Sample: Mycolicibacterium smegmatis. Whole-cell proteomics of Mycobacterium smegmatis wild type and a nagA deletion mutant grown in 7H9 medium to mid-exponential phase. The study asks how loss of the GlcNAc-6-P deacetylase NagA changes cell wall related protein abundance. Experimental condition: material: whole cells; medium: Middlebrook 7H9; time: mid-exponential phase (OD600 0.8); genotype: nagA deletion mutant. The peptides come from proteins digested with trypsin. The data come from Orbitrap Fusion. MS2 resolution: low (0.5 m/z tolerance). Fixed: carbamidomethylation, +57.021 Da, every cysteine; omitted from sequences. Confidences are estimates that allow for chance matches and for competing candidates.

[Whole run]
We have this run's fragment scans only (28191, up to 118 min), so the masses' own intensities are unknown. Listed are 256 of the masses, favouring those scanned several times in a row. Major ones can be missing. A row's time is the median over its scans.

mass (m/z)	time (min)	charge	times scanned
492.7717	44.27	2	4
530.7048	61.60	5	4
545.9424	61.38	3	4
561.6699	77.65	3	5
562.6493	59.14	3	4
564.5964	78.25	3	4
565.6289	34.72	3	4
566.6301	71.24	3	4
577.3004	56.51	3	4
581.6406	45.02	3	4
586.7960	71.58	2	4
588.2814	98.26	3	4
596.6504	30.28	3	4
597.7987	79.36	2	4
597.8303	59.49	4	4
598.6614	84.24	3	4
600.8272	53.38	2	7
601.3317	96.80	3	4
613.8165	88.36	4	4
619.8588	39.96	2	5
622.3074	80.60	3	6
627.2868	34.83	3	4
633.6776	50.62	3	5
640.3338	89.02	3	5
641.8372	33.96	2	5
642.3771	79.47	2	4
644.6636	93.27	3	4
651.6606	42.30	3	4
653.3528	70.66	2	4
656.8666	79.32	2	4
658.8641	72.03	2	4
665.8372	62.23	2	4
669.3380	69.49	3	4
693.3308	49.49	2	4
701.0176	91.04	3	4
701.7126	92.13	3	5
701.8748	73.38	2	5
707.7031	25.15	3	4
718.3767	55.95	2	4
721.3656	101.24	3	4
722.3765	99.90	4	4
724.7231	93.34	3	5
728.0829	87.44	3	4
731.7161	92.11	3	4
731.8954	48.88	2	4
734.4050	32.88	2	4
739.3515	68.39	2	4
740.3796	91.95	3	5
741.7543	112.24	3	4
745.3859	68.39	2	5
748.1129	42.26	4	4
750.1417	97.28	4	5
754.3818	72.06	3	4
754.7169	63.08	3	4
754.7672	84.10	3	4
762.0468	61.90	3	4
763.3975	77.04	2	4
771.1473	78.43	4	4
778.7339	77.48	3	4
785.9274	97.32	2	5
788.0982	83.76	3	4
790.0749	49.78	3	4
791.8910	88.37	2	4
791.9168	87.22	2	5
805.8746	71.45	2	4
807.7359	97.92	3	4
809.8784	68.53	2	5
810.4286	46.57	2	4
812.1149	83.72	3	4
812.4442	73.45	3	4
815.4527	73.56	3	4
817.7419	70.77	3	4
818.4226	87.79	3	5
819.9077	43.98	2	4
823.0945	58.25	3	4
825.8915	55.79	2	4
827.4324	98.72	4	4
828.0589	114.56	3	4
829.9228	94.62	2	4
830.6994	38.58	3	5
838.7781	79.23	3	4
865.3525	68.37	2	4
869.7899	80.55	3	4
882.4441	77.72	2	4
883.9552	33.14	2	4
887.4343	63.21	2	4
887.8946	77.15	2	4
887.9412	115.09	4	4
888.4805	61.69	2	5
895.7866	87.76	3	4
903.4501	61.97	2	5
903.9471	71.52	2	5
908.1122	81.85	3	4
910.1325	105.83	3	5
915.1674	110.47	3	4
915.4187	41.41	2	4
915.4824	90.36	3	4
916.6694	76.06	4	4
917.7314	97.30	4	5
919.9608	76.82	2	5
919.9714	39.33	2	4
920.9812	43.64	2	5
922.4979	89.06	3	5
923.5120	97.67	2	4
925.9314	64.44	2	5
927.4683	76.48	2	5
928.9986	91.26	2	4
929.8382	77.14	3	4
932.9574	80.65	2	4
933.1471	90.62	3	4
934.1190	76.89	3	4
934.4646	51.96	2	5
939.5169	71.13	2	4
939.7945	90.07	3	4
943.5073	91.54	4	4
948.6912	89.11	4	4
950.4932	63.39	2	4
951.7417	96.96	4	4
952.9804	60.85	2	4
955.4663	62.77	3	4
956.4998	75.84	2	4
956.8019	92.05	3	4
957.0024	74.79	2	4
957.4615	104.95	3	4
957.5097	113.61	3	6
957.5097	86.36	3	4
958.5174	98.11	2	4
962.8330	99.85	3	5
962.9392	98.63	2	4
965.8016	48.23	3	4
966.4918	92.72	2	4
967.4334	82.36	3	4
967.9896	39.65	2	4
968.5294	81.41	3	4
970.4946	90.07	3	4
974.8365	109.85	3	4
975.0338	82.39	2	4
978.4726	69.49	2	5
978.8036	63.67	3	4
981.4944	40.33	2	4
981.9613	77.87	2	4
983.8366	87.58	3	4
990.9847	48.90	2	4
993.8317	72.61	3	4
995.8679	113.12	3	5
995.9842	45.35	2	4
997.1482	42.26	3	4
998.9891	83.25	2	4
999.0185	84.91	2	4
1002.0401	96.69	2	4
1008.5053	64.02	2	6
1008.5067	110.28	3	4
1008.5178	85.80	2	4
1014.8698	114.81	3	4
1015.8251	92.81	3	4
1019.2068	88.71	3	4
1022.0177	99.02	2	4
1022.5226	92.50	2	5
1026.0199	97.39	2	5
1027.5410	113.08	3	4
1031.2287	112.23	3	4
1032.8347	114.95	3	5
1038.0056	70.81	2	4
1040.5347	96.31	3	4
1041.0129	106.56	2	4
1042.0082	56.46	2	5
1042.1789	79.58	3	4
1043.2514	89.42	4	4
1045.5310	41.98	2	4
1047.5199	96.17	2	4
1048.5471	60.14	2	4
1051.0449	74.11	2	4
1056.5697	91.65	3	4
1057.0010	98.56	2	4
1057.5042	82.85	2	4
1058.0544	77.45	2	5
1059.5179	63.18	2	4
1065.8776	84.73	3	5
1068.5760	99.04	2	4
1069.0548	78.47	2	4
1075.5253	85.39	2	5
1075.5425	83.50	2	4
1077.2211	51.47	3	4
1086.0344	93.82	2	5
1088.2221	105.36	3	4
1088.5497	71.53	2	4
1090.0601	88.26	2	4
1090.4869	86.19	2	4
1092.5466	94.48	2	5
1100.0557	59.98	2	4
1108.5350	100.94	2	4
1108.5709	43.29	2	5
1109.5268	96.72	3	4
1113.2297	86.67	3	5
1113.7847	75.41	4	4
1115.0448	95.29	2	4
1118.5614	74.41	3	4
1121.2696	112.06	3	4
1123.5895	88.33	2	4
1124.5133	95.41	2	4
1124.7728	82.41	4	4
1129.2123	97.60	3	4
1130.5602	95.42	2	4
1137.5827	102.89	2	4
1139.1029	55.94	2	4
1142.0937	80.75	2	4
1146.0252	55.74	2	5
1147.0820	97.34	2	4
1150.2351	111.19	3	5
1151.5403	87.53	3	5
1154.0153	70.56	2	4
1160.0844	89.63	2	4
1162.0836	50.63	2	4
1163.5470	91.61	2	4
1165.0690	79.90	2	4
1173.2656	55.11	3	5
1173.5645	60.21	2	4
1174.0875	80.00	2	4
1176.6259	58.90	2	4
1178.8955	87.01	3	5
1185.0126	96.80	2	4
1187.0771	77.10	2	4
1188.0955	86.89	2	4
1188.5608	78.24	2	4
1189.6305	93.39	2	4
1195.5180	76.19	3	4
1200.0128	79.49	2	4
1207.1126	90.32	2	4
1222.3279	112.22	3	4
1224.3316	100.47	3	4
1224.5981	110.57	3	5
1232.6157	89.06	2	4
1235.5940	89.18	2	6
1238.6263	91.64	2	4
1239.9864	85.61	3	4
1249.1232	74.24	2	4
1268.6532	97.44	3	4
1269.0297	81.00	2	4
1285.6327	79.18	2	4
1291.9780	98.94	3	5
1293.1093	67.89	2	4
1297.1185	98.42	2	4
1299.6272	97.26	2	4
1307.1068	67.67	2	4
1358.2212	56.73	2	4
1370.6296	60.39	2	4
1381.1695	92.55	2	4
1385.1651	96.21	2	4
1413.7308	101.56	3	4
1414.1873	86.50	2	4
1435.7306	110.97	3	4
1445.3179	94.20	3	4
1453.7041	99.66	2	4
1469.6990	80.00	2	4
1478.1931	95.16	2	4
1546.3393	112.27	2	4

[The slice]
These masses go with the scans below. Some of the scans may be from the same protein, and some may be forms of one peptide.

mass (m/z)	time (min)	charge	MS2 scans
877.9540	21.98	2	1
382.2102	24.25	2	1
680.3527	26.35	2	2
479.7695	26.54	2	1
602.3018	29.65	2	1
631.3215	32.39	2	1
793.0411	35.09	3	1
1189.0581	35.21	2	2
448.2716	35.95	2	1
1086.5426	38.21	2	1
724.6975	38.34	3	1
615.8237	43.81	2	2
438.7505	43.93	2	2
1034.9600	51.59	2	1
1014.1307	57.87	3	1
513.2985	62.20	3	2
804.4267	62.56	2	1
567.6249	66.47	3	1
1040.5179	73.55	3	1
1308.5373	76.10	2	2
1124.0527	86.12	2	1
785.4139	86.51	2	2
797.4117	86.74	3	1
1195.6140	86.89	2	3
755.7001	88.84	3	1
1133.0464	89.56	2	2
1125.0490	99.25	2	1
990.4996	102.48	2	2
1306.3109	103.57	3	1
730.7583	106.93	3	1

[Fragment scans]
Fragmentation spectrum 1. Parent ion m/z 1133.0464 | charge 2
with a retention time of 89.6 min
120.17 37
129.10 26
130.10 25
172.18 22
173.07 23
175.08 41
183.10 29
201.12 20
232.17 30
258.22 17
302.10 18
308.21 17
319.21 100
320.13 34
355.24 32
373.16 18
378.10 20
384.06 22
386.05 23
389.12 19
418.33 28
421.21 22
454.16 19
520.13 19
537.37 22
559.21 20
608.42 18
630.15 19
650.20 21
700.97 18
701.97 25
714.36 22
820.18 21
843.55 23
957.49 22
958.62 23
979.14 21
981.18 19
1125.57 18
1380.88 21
Peak labels: 355.24 [y3]; 714.36 [y6]; 843.55 [y7]; 172.18 [b2]; 319.21 [b3]; 418.33 [b4]; 129.10 [y1-H2O]; 201.12 [y2-NH3]; 302.10 [b3-NH3]; 537.37 [a5]; 120.17 [Imm-F]
Best match: NGFVFGEAGALM(ox)VIETEEHAK (highly likely)

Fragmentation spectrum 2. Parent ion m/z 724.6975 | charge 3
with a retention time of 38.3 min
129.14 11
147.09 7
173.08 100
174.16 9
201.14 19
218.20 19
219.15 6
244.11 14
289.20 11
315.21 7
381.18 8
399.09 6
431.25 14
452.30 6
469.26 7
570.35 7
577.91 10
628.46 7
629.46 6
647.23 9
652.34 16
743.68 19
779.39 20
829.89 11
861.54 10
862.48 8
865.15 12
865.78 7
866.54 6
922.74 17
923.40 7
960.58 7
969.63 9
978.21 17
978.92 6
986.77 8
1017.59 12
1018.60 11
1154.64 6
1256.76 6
Peak labels: 147.09 [y1]; 218.20 [y2]; 289.20 [y3]; 431.25 [y5]; 861.54 [y9]; 960.58 [y10]; 1017.59 [y11]; 1154.64 [y12]; 577.91 [y12^2]; 628.46 [y13^2]; 743.68 [y15^2]; 779.39 [y16^2]; 829.89 [y17^2]; 865.15 [y18^2]; 922.74 [y19^2]; 986.77 [y20^2]; 201.14 [b2]; 978.21 [b20^2]; 129.14 [y1-H2O]; 173.08 [a2]; 647.23 [y7 or b13-H2O^2]
Best match: TVQDATATETHGVTLTDAAAAK (almost certain)

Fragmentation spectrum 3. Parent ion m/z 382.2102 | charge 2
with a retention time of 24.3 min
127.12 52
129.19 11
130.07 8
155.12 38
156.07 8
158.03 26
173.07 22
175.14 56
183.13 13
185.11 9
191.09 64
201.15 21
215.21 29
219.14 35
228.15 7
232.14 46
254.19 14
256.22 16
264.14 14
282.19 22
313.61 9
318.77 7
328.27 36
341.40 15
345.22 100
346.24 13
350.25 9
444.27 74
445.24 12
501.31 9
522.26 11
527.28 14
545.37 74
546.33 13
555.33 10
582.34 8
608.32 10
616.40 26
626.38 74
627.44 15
Peak labels: 175.14 [y1]; 232.14 [y2]; 345.22 [y3]; 444.27 [y4]; 545.37 [y5]; 616.40 [y6]; 219.14 [b2]; 201.15 [b2-H2O]; 191.09 [a2]; 445.24 [y4 M+1]; 546.33 [y5 M+1]
Best match: M(ox)ATVLGR (almost certain)

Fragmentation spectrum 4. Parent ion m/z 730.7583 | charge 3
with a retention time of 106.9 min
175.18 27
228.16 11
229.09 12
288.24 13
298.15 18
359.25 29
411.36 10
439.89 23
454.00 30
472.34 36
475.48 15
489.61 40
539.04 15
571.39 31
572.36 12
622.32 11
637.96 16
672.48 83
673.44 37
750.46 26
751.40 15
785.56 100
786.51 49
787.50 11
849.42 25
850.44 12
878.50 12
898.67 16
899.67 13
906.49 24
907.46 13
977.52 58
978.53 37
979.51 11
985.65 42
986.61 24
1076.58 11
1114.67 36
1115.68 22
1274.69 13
Peak labels: 175.18 [y1]; 288.24 [y2]; 359.25 [y3]; 472.34 [y4]; 571.39 [y5]; 672.48 [y6]; 785.56 [y7]; 898.67 [y8]; 985.65 [y9]; 1114.67 [y10]; 622.32 [b7]; 750.46 [b9]; 849.42 [b10]; 906.49 [b11]; 454.00 [b11^2]; 977.52 [b12]; 489.61 [b12^2]; 1076.58 [b13]; 539.04 [b13^2]; 1274.69 [b15-H2O]; 637.96 [b15-H2O^2]; 878.50 [y18^2 or a11]; 572.36 [y5 M+1]; 673.44 [y6 M+1]; 751.40 [b9 M+1]; 786.51 [y7 M+1]; 850.44 [b10 M+1]; 907.46 [b11 M+1]; 978.53 [b12 M+1]; 986.61 [y9 M+1]; 1115.68 [y10 M+1]
Best match: GALGHSVGAVGAVESILTVLALR (almost certain)

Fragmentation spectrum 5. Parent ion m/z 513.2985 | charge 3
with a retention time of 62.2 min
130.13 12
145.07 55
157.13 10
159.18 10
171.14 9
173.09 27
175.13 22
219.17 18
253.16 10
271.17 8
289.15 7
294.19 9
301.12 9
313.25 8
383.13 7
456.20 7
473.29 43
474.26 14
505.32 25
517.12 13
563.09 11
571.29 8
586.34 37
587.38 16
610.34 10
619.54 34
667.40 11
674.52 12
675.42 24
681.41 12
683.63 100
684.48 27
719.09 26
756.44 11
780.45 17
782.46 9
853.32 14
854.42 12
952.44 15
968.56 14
Peak labels: 175.13 [y1]; 473.29 [y4]; 586.34 [y5]; 756.44 [y7]; 968.56 [y9]; 563.09 [y10^2]; 619.54 [y11^2]; 683.63 [y12^2]; 719.09 [y13^2]; 173.09 [b2]; 301.12 [b3]; 667.40 [b6]; 782.46 [b7]; 853.32 [b8]; 952.44 [b9]; 157.13 [y1-H2O]; 271.17 [y2-NH3]; 610.34 [y11-H2O^2]; 145.07 [a2]; 474.26 [y4 M+1]; 587.38 [y5 M+1]
Best match: TAQLRPDAVLANLR (almost certain)

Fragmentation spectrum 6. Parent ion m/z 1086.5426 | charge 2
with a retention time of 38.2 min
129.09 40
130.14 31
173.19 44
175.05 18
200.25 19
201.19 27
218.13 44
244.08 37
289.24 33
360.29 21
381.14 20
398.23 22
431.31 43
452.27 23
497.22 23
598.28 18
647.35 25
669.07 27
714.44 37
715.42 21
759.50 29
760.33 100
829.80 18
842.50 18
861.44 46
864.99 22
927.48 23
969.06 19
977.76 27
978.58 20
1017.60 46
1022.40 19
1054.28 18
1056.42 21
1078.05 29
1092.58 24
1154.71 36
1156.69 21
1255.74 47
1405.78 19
The same neutral mass as scan 2, in a different charge state and at about the same time. Recurring here: that scan's y2, y3, y5, y9, y11, y12, y17^2 and y18^2.
Peak labels: 218.13 [y2]; 289.24 [y3]; 360.29 [y4]; 431.31 [y5]; 647.35 [y7]; 760.33 [y8]; 861.44 [y9]; 1017.60 [y11]; 1154.71 [y12]; 1255.74 [y13]; 829.80 [y17^2]; 864.99 [y18^2]; 201.19 [b2]; 129.09 [y1-H2O]; 200.25 [y2-H2O]; 497.22 [b5-H2O]; 598.28 [b6-H2O]; 173.19 [a2]
Best match: TVQDATATETHGVTLTDAAAAK (almost certain)

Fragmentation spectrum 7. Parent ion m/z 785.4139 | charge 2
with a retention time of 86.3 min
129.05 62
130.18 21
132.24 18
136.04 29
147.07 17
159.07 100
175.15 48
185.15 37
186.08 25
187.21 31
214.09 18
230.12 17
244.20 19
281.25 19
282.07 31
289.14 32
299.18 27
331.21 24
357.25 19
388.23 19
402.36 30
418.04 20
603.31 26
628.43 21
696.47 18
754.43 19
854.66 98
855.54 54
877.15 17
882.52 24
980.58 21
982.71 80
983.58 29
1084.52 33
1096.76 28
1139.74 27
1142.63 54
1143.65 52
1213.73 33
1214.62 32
Peak labels: 175.15 [y1]; 331.21 [y3]; 402.36 [y4]; 628.43 [y6]; 854.66 [y8]; 982.71 [y10]; 1142.63 [y11]; 1213.73 [y12]; 357.25 [b3]; 159.07 [Imm-W]; 855.54 [y8 M+1]; 983.58 [y10 M+1]
Best match: IGWACGAPELIAGVR (almost certain)

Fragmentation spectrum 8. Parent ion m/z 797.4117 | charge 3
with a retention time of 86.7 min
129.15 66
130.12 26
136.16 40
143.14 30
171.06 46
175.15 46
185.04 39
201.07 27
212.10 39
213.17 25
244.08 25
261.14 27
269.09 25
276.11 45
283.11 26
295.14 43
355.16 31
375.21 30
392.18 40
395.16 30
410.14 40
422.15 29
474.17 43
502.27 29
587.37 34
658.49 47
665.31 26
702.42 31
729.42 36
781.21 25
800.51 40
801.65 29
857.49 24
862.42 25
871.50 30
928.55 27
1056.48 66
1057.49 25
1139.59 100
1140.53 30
Peak labels: 175.15 [y1]; 474.17 [y4]; 587.37 [y5]; 658.49 [y6]; 729.42 [y7]; 800.51 [y8]; 871.50 [y9]; 928.55 [y10]; 1139.59 [y12]; 171.06 [b2]; 355.16 [b4]; 143.14 [a2]; 136.16 [Imm-Y]; 1140.53 [y12 M+1]
Best match: AVSPLVVQM(ox)YM(ox)PNGAAAAIGLER (almost certain)

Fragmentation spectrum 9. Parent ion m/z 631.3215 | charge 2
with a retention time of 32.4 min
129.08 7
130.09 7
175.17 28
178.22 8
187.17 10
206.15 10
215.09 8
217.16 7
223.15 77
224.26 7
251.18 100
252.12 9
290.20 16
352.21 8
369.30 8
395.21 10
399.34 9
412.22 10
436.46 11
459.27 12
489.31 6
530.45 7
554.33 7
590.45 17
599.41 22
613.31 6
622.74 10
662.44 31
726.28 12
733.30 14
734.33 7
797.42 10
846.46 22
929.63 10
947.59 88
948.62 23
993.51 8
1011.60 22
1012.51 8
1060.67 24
Peak labels: 175.17 [y1]; 726.28 [y6]; 797.42 [y7]; 399.34 [y7^2]; 1011.60 [y9]; 251.18 [b2]; 352.21 [b3]; 459.27 [y4-NH3]; 993.51 [y9-H2O]; 223.15 [a2]; 1012.51 [y9 M+1]
Best match: HLTLASYPGM(ox)R (almost certain)

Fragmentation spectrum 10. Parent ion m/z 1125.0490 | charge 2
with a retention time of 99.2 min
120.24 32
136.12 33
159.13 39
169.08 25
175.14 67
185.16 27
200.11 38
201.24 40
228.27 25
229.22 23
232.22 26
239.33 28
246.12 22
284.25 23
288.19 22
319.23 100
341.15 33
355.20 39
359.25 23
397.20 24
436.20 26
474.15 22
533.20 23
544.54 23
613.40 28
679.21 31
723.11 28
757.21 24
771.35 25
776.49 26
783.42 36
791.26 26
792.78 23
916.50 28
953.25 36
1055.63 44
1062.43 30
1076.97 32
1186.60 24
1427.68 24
Peak labels: 355.20 [y3]; 613.40 [y5]; 1055.63 [y9]; 1186.60 [y10]; 1427.68 [y13]; 916.50 [y17^2]; 319.23 [b3]; 200.11 [y2-H2O]; 201.24 [y2-NH3]; 120.24 [Imm-F]
Best match: NGFVFGEAGALMVIETEEHAK (highly likely)

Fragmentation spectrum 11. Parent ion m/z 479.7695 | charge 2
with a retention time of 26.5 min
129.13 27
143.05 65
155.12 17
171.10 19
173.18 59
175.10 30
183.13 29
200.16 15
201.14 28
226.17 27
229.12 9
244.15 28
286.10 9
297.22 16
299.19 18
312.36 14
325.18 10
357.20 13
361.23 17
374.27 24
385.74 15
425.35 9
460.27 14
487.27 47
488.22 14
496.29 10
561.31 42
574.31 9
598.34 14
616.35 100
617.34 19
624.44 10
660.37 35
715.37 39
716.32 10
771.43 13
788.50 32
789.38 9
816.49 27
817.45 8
Peak labels: 175.10 [y1]; 374.27 [y3]; 487.27 [y4]; 616.35 [y5]; 715.37 [y6]; 816.49 [y7]; 143.05 [b2]; 244.15 [b3]; 286.10 [y2-NH3]; 357.20 [y3-NH3]; 598.34 [y5-H2O]; 226.17 [b3-H2O]; 325.18 [b4-H2O]; 488.22 [y4 M+1]; 617.34 [y5 M+1]; 716.32 [y6 M+1]; 817.45 [y7 M+1]
Best match: AATVELAQR (almost certain)

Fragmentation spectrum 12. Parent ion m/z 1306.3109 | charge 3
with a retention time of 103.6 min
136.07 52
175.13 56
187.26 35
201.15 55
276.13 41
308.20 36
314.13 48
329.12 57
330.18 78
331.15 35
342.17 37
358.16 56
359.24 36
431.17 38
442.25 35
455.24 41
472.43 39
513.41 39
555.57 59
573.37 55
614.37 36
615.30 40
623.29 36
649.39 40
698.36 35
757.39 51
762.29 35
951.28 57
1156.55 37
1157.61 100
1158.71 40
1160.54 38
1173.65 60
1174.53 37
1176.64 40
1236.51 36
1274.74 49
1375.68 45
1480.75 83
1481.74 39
Peak labels: 175.13 [y1]; 276.13 [y2]; 698.36 [y6]; 455.24 [b9^2]; 136.07 [Imm-Y]
Best match: ARGANILGRLMGASVTSDGYHIVAPDPNGEQAGYAMTR (about even)

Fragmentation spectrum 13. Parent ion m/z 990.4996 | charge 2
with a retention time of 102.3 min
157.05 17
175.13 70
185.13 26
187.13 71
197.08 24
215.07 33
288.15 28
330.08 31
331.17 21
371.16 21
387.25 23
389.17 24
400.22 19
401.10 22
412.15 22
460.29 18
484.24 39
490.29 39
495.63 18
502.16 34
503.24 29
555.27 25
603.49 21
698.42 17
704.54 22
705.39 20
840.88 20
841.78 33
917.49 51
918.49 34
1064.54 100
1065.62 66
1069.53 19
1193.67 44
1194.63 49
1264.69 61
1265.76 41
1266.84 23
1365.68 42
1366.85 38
Peak labels: 175.13 [y1]; 389.17 [y3]; 490.29 [y4]; 603.49 [y5]; 704.54 [y6]; 917.49 [y9]; 1064.54 [y10]; 1193.67 [y11]; 1264.69 [y12]; 1365.68 [y13]; 215.07 [b2]; 330.08 [b3]; 387.25 [b4]; 502.16 [b5]; 157.05 [y1-H2O]; 371.16 [y3-H2O]; 197.08 [b2-H2O]; 484.24 [b5-H2O]; 698.42 [b7-H2O]; 187.13 [a2]; 918.49 [y9 M+1]; 1065.62 [y10 M+1]; 1265.76 [y12 M+1]; 1366.85 [y13 M+1]
Best match: TLDGDLTAEFGGVTLTVDR (almost certain)

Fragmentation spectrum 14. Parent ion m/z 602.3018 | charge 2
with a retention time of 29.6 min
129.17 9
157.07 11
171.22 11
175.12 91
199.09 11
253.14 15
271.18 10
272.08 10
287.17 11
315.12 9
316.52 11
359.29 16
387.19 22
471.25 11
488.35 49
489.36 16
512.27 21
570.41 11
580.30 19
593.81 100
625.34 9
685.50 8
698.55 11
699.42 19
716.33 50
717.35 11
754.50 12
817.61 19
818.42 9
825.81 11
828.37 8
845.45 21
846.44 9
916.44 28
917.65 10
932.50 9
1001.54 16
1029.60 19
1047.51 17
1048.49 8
Peak labels: 175.12 [y1]; 359.29 [y3]; 488.35 [y4]; 817.61 [y7]; 932.50 [y8]; 1047.51 [y9]; 272.08 [b2]; 387.19 [b3]; 845.45 [b7]; 916.44 [b8]; 1029.60 [b9]; 157.07 [y1-H2O]; 271.18 [y2-NH3]; 471.25 [b4-NH3]; 828.37 [b7-NH3]; 129.17 [a1]; 1001.54 [a9]; 699.42 [y6-NH3 or b6-NH3]; 716.33 [b6 or y6]; 489.36 [y4 M+1]; 818.42 [y7 M+1]; 846.44 [b7 M+1]; 1048.49 [y9 M+1]
Best match: RDDTLDEAIR (almost certain)

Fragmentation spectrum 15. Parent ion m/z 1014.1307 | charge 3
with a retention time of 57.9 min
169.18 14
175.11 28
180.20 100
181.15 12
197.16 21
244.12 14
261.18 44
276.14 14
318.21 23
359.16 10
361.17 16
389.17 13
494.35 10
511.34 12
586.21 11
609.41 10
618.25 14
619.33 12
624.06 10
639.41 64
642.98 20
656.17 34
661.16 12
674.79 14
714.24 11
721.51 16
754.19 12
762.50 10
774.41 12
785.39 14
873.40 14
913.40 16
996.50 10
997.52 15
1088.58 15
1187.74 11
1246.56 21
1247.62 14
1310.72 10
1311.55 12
Peak labels: 175.11 [y1]; 276.14 [y2]; 494.35 [y4]; 714.24 [y6]; 785.39 [y7]; 913.40 [y8]; 656.17 [y12^2]; 261.18 [b2]; 318.21 [b3]; 389.17 [b4]; 618.25 [b12^2]; 674.79 [b13^2]; 361.17 [a4]
Best match: LM(ox)GASVTSDGYHIVAPDPNGEQAGYAM(ox)TR (highly likely)

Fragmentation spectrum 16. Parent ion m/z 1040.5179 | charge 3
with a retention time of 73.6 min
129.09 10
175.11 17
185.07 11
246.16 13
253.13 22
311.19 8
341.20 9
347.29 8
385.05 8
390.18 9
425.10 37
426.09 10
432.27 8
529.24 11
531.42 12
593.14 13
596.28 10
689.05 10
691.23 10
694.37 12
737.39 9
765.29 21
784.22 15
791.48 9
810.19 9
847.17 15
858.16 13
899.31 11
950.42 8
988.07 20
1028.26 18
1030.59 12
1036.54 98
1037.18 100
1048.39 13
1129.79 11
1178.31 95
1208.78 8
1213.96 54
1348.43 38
Peak labels: 175.11 [y1]; 246.16 [y2]; 784.22 [y15^2]; 988.07 [y19^2]; 1036.54 [y20^2]; 1129.79 [y22^2]; 1178.31 [y23^2]; 1213.96 [y24^2]; 1348.43 [y27^2]; 899.31 [y27^3]; 253.13 [b2]; 425.10 [b4]; 694.37 [b7]; 765.29 [b8]; 1048.39 [b11]; 426.09 [b4 M+1]
Best match: DHGDPGDAPSVPPPLTPVADVVRPSAAEEAR (highly likely)

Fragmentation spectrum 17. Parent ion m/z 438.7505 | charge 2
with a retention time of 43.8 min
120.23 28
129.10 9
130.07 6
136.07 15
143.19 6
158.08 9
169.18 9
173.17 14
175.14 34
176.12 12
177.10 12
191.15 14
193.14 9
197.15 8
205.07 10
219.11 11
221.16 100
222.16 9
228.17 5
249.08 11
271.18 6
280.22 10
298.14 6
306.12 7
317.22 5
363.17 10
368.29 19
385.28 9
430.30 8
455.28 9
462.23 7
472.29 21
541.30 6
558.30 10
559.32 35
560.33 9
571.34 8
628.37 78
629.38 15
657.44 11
Peak labels: 175.14 [y1]; 363.17 [y3]; 462.23 [y4]; 559.32 [y5]; 280.22 [y5^2]; 205.07 [b2]; 158.08 [y1-NH3]; 541.30 [y5-H2O]; 271.18 [y5-H2O^2]; 177.10 [a2]; 560.33 [y5 M+1]
Best match: FGIPVTSR (almost certain)

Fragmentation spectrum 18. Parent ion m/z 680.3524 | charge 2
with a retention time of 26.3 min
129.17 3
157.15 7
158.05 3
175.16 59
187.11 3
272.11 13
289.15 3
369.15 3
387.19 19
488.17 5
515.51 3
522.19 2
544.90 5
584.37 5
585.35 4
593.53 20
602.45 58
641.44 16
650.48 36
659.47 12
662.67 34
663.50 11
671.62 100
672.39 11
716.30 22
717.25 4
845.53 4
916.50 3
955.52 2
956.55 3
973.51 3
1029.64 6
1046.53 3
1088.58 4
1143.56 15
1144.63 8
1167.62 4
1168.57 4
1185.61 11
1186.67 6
Relative to scan 14, the neutral mass is about 156.10 Da heavier. The peaks in common include that scan's b2, b3, b7, b8, b9 and y1. Shifted by that mass: scan 14's y7 to 973.51 (y8 here), y8 to 1088.58 (y9 here).
Peak labels: 175.16 [y1]; 973.51 [y8]; 1088.58 [y9]; 544.90 [y9^2]; 602.45 [y10^2]; 272.11 [b2]; 387.19 [b3]; 488.17 [b4]; 716.30 [b6]; 845.53 [b7]; 916.50 [b8]; 1029.64 [b9]; 1185.61 [b10]; 157.15 [y1-H2O]; 955.52 [y8-H2O]; 956.55 [y8-NH3]; 369.15 [b3-H2O]; 584.37 [b5-NH3]; 1167.62 [b10-H2O]; 129.17 [a1]; 593.53 [b10^2 or y10-H2O^2]; 671.62 [precursor-H2O^2]; 717.25 [b6 M+1]
Best match: RDDTLDEAIRR (almost certain)

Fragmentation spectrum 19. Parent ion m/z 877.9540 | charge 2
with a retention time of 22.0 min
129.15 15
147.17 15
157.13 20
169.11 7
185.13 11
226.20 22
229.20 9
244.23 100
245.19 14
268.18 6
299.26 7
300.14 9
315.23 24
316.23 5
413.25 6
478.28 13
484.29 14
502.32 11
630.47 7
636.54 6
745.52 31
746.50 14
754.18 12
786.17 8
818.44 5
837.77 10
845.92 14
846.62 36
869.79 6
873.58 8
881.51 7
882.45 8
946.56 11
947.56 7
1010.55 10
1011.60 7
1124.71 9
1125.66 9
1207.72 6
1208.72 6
Peak labels: 147.17 [y1]; 244.23 [y2]; 315.23 [y3]; 478.28 [y4]; 745.52 [y7]; 873.58 [y8]; 1124.71 [y11]; 636.54 [y12^2]; 786.17 [y15^2]; 185.13 [b2]; 299.26 [b3]; 413.25 [b4]; 484.29 [b5]; 882.45 [b9]; 129.15 [y1-H2O]; 226.20 [y2-H2O]; 630.47 [y6-H2O]; 157.13 [a2]; 1010.55 [b10 or y9]; 746.50 [y7 M+1]
Best match: AINNAM(ox)GGHKPAVYAPK (almost certain)

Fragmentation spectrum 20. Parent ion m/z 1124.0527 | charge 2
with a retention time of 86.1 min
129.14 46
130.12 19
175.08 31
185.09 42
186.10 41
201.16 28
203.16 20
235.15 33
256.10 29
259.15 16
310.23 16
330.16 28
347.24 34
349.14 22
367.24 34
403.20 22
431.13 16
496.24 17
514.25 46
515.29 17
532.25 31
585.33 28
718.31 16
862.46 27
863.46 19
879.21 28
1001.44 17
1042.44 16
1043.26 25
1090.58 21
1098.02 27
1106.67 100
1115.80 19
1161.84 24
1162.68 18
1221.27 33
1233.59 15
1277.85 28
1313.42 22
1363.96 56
Peak labels: 310.23 [y2]; 367.24 [y3]; 514.25 [y4]; 585.33 [y5]; 1233.59 [y12]; 1042.44 [y20^2]; 235.15 [b2]; 349.14 [y3-H2O]; 496.24 [y4-H2O]; 330.16 [b3-H2O]; 515.29 [y4 M+1]
Best match: YAINNSFGFGGHNVALAFGKY (highly likely)

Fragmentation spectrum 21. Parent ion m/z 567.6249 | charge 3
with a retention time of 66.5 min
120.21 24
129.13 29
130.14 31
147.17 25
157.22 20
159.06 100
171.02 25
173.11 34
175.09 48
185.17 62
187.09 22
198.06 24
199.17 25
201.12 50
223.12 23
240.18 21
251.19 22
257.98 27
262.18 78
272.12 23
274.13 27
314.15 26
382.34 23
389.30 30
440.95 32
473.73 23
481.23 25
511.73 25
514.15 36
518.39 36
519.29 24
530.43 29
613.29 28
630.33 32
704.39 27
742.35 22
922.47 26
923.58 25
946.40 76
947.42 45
Peak labels: 175.09 [y1]; 262.18 [y2]; 514.15 [y4]; 613.29 [y5]; 742.35 [y6]; 946.40 [y8]; 473.73 [y8^2]; 530.43 [y9^2]; 630.33 [y11^2]; 171.02 [b2]; 240.18 [b3-H2O]; 257.98 [b3 or y4^2]; 947.42 [y8 M+1]
Best match: LGSALAEIGFEVHDSR (almost certain)

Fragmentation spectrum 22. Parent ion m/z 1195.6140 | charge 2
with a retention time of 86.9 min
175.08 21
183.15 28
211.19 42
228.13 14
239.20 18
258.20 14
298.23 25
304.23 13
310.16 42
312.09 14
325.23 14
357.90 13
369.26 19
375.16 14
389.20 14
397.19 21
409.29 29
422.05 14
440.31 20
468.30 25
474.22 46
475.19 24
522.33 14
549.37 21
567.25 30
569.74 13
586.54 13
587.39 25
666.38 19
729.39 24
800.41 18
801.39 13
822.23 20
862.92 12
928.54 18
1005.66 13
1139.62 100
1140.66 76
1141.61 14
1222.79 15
Same neutral mass as scan 8, in a different charge state and at about the same time. Recurring here: scan 8's y1, y4, y5, y7, y8, y10 and y12.
Peak labels: 175.08 [y1]; 304.23 [y2]; 474.22 [y4]; 587.39 [y5]; 729.39 [y7]; 800.41 [y8]; 928.54 [y10]; 1139.62 [y12]; 862.92 [y16^2]; 258.20 [b3]; 468.30 [b5]; 567.25 [b6]; 666.38 [b7]; 549.37 [b6-H2O]; 440.31 [a5]; 1140.66 [y12 M+1]
Best match: AVSPLVVQM(ox)YM(ox)PNGAAAAIGLER (almost certain)

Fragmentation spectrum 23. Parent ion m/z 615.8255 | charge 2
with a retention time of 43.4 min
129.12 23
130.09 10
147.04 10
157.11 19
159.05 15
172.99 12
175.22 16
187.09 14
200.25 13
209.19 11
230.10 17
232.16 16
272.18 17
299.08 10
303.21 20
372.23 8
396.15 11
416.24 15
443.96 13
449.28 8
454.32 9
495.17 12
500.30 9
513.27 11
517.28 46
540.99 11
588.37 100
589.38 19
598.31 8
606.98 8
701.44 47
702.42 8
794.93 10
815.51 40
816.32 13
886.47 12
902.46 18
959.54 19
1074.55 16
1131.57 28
Peak labels: 175.22 [y1]; 232.16 [y2]; 303.21 [y3]; 517.28 [y5]; 588.37 [y6]; 701.44 [y7]; 815.51 [y8]; 902.46 [y9]; 959.54 [y10]; 1074.55 [y11]; 1131.57 [y12]; 157.11 [b2]; 272.18 [b3]; 500.30 [y5-NH3]; 513.27 [b6-NH3]; 129.12 [a2]; 416.24 [y4 or b5]; 606.98 [precursor-H2O^2]; 589.38 [y6 M+1]; 702.42 [y7 M+1]; 816.32 [y8 M+1]
Best match: VGDGSNLATLAGR (almost certain)

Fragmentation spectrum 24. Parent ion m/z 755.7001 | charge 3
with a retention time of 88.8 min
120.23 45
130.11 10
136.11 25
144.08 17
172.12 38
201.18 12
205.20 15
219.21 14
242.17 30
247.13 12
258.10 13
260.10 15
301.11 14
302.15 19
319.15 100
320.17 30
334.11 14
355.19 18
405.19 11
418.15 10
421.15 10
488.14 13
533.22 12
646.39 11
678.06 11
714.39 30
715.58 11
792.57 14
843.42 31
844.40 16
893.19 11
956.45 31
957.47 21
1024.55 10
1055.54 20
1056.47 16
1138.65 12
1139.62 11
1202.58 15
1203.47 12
Same neutral mass as scan 1, at another charge. Recurring here: that scan's b2, b3, b4, y3, y6 and y7.
Peak labels: 355.19 [y3]; 714.39 [y6]; 843.42 [y7]; 956.45 [y8]; 1055.54 [y9]; 1202.58 [y10]; 172.12 [b2]; 319.15 [b3]; 418.15 [b4]; 1024.55 [b19^2]; 130.11 [y1-NH3]; 201.18 [y2-NH3]; 301.11 [b3-H2O]; 302.15 [b3-NH3]; 646.39 [b13-H2O^2]; 144.08 [a2]; 120.23 [Imm-F]; 715.58 [y6 M+1]; 844.40 [y7 M+1]; 957.47 [y8 M+1]; 1056.47 [y9 M+1]; 1203.47 [y10 M+1]
Best match: NGFVFGEAGALM(ox)VIETEEHAK (almost certain)

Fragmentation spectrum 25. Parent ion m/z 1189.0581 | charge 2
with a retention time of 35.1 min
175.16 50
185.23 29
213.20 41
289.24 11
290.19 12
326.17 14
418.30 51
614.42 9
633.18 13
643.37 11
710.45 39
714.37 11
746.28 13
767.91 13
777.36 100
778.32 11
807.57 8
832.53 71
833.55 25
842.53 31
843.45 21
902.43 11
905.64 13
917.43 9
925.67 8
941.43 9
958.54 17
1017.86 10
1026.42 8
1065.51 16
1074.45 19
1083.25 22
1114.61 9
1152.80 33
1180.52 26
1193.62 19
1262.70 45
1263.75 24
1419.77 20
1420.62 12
Peak labels: 175.16 [y1]; 290.19 [y2]; 418.30 [y3]; 777.36 [y6]; 905.64 [y7]; 1065.51 [y8]; 1193.62 [y10]; 1419.77 [y12]; 767.91 [y13^2]; 1026.42 [y18^2]; 1083.25 [y19^2]; 213.20 [b2]; 326.17 [b3]; 614.42 [b6]; 843.45 [b8]; 958.54 [b9]; 941.43 [b9-NH3]; 185.23 [a2]; 710.45 [b7-H2O or y12^2]; 778.32 [y6 M+1]; 1420.62 [y12 M+1]
Best match: IVLSNSNDDPEGACKPFDKDR (almost certain)

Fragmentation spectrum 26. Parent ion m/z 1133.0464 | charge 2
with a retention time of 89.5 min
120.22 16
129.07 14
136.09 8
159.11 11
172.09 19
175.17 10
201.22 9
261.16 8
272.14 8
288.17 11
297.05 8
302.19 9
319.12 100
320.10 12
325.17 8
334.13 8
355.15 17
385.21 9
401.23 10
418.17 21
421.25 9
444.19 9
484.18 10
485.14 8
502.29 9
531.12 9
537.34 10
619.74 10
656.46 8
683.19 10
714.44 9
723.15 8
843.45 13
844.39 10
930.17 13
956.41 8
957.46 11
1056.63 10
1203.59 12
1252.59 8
The same precursor as scan 1 and at about the same time. The peaks in common include that scan's b2, b3, b4, y3, y6 and y7.
Peak labels: 355.15 [y3]; 484.18 [y4]; 714.44 [y6]; 843.45 [y7]; 956.41 [y8]; 172.09 [b2]; 319.12 [b3]; 418.17 [b4]; 129.07 [y1-H2O]; 302.19 [b3-NH3]; 401.23 [b4-NH3]; 537.34 [a5]; 723.15 [a7]
Best match: NGFVFGEAGALM(ox)VIETEEHAK (highly likely)

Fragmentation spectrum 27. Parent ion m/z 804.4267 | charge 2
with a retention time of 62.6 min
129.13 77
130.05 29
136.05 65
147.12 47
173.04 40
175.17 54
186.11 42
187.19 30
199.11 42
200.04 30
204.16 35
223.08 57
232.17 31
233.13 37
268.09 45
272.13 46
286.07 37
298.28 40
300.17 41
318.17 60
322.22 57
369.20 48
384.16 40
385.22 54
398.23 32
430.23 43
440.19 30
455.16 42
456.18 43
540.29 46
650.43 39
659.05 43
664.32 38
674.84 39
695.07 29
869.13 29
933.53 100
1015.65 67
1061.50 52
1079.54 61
Peak labels: 147.12 [y1]; 204.16 [y2]; 430.23 [y4]; 650.43 [y6]; 1079.54 [y10]; 540.29 [y10^2]; 173.04 [b2]; 286.07 [b3]; 129.13 [y1-H2O]; 186.11 [y2-H2O]; 268.09 [b3-H2O]; 369.20 [b4-H2O]; 440.19 [b5-H2O]; 136.05 [Imm-Y]
Best match: ATLTAAPNM(ox)AYGLIGK (highly likely)

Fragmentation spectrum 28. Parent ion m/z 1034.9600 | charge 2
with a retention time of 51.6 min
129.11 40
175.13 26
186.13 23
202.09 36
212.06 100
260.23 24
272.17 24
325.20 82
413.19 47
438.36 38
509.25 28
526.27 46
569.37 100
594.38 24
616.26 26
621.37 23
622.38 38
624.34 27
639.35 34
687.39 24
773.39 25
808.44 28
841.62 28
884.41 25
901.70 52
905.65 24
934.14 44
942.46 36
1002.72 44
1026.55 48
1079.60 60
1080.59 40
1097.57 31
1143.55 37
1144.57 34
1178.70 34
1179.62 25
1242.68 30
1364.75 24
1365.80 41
Peak labels: 175.13 [y1]; 272.17 [y2]; 569.37 [y5]; 884.41 [y8]; 1026.55 [y10]; 1097.57 [y11]; 1242.68 [y12-H2O]
Best match: M(ox)DSTTGEAYAAAEADPVTPR (highly likely)

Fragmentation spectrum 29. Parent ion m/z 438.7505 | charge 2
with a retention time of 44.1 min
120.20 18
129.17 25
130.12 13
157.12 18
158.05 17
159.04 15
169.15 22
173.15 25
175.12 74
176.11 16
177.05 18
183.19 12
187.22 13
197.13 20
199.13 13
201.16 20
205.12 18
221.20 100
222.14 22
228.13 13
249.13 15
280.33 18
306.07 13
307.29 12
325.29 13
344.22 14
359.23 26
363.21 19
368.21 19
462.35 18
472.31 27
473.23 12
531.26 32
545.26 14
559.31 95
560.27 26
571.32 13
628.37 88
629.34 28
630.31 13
The same precursor as scan 17 and at about the same time. Recurring here: scan 17's b2, y1, y3, y4, y5 and y5^2.
Peak labels: 175.12 [y1]; 363.21 [y3]; 462.35 [y4]; 559.31 [y5]; 280.33 [y5^2]; 205.12 [b2]; 157.12 [y1-H2O]; 177.05 [a2]; 560.27 [y5 M+1]
Best match: FGIPVTSR (almost certain)

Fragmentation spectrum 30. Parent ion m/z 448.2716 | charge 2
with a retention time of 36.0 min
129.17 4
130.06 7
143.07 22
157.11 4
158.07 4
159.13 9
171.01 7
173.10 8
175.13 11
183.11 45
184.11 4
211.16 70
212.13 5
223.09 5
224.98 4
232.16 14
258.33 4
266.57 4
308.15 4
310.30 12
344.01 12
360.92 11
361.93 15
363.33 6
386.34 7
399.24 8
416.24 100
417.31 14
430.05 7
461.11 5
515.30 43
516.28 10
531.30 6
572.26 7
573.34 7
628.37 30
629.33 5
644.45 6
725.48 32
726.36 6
Peak labels: 175.13 [y1]; 232.16 [y2]; 416.24 [y4]; 515.30 [y5]; 258.33 [y5^2]; 628.37 [y6]; 725.48 [y7]; 171.01 [b2]; 157.11 [y1-H2O]; 158.07 [y1-NH3]; 399.24 [y4-NH3]; 143.07 [a2]; 417.31 [y4 M+1]; 516.28 [y5 M+1]; 629.33 [y6 M+1]; 726.36 [y7 M+1]
Best match: AVPLVPSGR (almost certain)

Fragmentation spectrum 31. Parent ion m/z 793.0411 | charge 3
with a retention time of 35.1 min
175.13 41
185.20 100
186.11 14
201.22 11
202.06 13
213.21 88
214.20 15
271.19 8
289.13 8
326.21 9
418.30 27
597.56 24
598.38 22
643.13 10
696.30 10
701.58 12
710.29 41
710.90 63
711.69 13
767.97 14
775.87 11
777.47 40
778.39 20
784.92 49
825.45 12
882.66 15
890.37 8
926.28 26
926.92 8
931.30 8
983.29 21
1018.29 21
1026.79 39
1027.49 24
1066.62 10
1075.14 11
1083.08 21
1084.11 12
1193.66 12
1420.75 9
Same neutral mass as scan 25, at another charge and at about the same time. Recurring here: scan 25's b3, y1, y3, y6, y10, y13^2, y18^2 and y19^2.
Peak labels: 175.13 [y1]; 418.30 [y3]; 777.47 [y6]; 1193.66 [y10]; 597.56 [y10^2]; 710.29 [y12^2]; 767.97 [y13^2]; 882.66 [y15^2]; 926.28 [y16^2]; 983.29 [y17^2]; 1026.79 [y18^2]; 1083.08 [y19^2]; 213.21 [b2]; 326.21 [b3]; 701.58 [y12-H2O^2]; 185.20 [a2]; 825.45 [y14^2 or b8-H2O]; 778.39 [y6 M+1]
Best match: IVLSNSNDDPEGACKPFDKDR (almost certain)

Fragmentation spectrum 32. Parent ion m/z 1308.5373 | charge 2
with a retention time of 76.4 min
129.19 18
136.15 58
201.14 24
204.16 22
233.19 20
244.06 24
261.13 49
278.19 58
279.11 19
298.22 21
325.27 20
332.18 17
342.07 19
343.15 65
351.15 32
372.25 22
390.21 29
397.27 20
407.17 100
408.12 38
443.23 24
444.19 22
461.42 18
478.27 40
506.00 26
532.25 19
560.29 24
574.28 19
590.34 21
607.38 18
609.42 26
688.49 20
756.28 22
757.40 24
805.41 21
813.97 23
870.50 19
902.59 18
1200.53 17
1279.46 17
Peak labels: no ion series assigned
Best match: unknown

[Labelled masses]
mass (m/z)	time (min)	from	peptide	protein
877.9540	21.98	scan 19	AINNAM(ox)GGHKPAVYAPK	3-oxoacyl-[acyl-carrier-protein] synthase 2 (A0R0B5)
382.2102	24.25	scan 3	M(ox)ATVLGR	3-oxoacyl-[acyl-carrier-protein] synthase 2 (A0R0B5)
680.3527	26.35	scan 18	RDDTLDEAIRR	PLP-dependent aminotransferases (A0R470)
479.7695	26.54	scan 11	AATVELAQR	Pyridoxamine 5'-phosphate oxidase family protein (A0R6E4)
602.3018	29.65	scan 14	RDDTLDEAIR	PLP-dependent aminotransferases (A0R470)
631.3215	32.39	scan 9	HLTLASYPGM(ox)R	PLP-dependent aminotransferases (A0R470)
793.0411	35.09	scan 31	IVLSNSNDDPEGACKPFDKDR	3-oxoacyl-[acyl-carrier-protein] synthase 2 (A0R0B5)
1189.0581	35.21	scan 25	IVLSNSNDDPEGACKPFDKDR	3-oxoacyl-[acyl-carrier-protein] synthase 2 (A0R0B5)
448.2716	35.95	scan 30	AVPLVPSGR	PLP-dependent aminotransferases (A0R470)
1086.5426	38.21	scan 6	TVQDATATETHGVTLTDAAAAK	HesB/YadR/YfhF family protein (A0R061)
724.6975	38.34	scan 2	TVQDATATETHGVTLTDAAAAK	HesB/YadR/YfhF family protein (A0R061)
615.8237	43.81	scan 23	VGDGSNLATLAGR	Roadblock/LC7 domain protein (A0QSX7)
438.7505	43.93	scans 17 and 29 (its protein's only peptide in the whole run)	FGIPVTSR	cut4 (rests on one peptide)
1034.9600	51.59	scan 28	M(ox)DSTTGEAYAAAEADPVTPR	Pyridoxamine 5'-phosphate oxidase family protein (A0R6E4)
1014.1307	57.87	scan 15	LM(ox)GASVTSDGYHIVAPDPNGEQAGYAM(ox)TR	3-oxoacyl-[acyl-carrier-protein] synthase 2 (A0R0B5)
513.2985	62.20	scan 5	TAQLRPDAVLANLR	mbtM
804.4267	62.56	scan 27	ATLTAAPNM(ox)AYGLIGK	mbtM
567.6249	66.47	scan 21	LGSALAEIGFEVHDSR	PLP-dependent aminotransferases (A0R470)
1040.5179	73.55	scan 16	DHGDPGDAPSVPPPLTPVADVVRPSAAEEAR	Pyridoxamine 5'-phosphate oxidase family protein (A0R6E4)
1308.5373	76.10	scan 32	unknown	-
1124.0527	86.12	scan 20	YAINNSFGFGGHNVALAFGKY	3-oxoacyl-[acyl-carrier-protein] synthase 2 (A0R0B5)
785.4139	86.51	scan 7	IGWACGAPELIAGVR	PLP-dependent aminotransferases (A0R470)
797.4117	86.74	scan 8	AVSPLVVQM(ox)YM(ox)PNGAAAAIGLER	3-oxoacyl-[acyl-carrier-protein] synthase 2 (A0R0B5)
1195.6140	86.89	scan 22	AVSPLVVQM(ox)YM(ox)PNGAAAAIGLER	3-oxoacyl-[acyl-carrier-protein] synthase 2 (A0R0B5)
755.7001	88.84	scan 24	NGFVFGEAGALM(ox)VIETEEHAK	3-oxoacyl-[acyl-carrier-protein] synthase 2 (A0R0B5)
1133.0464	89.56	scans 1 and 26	NGFVFGEAGALM(ox)VIETEEHAK	3-oxoacyl-[acyl-carrier-protein] synthase 2 (A0R0B5)
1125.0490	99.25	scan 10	NGFVFGEAGALMVIETEEHAK	3-oxoacyl-[acyl-carrier-protein] synthase 2 (A0R0B5)
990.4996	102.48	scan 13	TLDGDLTAEFGGVTLTVDR	HesB/YadR/YfhF family protein (A0R061)
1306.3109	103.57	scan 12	ARGANILGRLMGASVTSDGYHIVAPDPNGEQAGYAMTR (uncertain)	3-oxoacyl-[acyl-carrier-protein] synthase 2 (A0R0B5), if the peptide is right
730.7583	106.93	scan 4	GALGHSVGAVGAVESILTVLALR	3-oxoacyl-[acyl-carrier-protein] synthase 2 (A0R0B5)

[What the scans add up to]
- Scans 1, 3, 4, 8, 10, 15, 19, 20, 22, 24, 25, 26 and 31: 8 peptides of 3-oxoacyl-[acyl-carrier-protein] synthase 2 (MSMEG_4328, A0R0B5). These scans cover residues 85-91, 135-157, 214-255, 265-293, 325-364 and 397-417 of its 417 residues. Scan 12 may belong here too.
- Scans 2, 6 and 13: 2 peptides of HesB/YadR/YfhF family protein (MSMEG_4272, A0R061). These scans cover residues 2-23 and 60-78 of its 118 residues.
- Scans 5 and 27: 2 peptides of Medium/long-chain-fatty-acid--[acyl-carrier-protein] ligase MbtM (mbtM, A0QUA1). These scans cover residues 169-182 and 245-260 of its 526 residues.
- Scans 7, 9, 14, 18, 21 and 30: 6 peptides of PLP-dependent aminotransferases (MSMEG_5725, A0R470). These scans cover residues 135-143, 211-221, 241-255, 298-313 and 373-383 of its 390 residues.
- Scans 11, 16 and 28: 3 peptides of Pyridoxamine 5'-phosphate oxidase family protein (MSMEG_6519, A0R6E4). These scans cover residues 5-35, 164-183 and 254-262 of its 266 residues.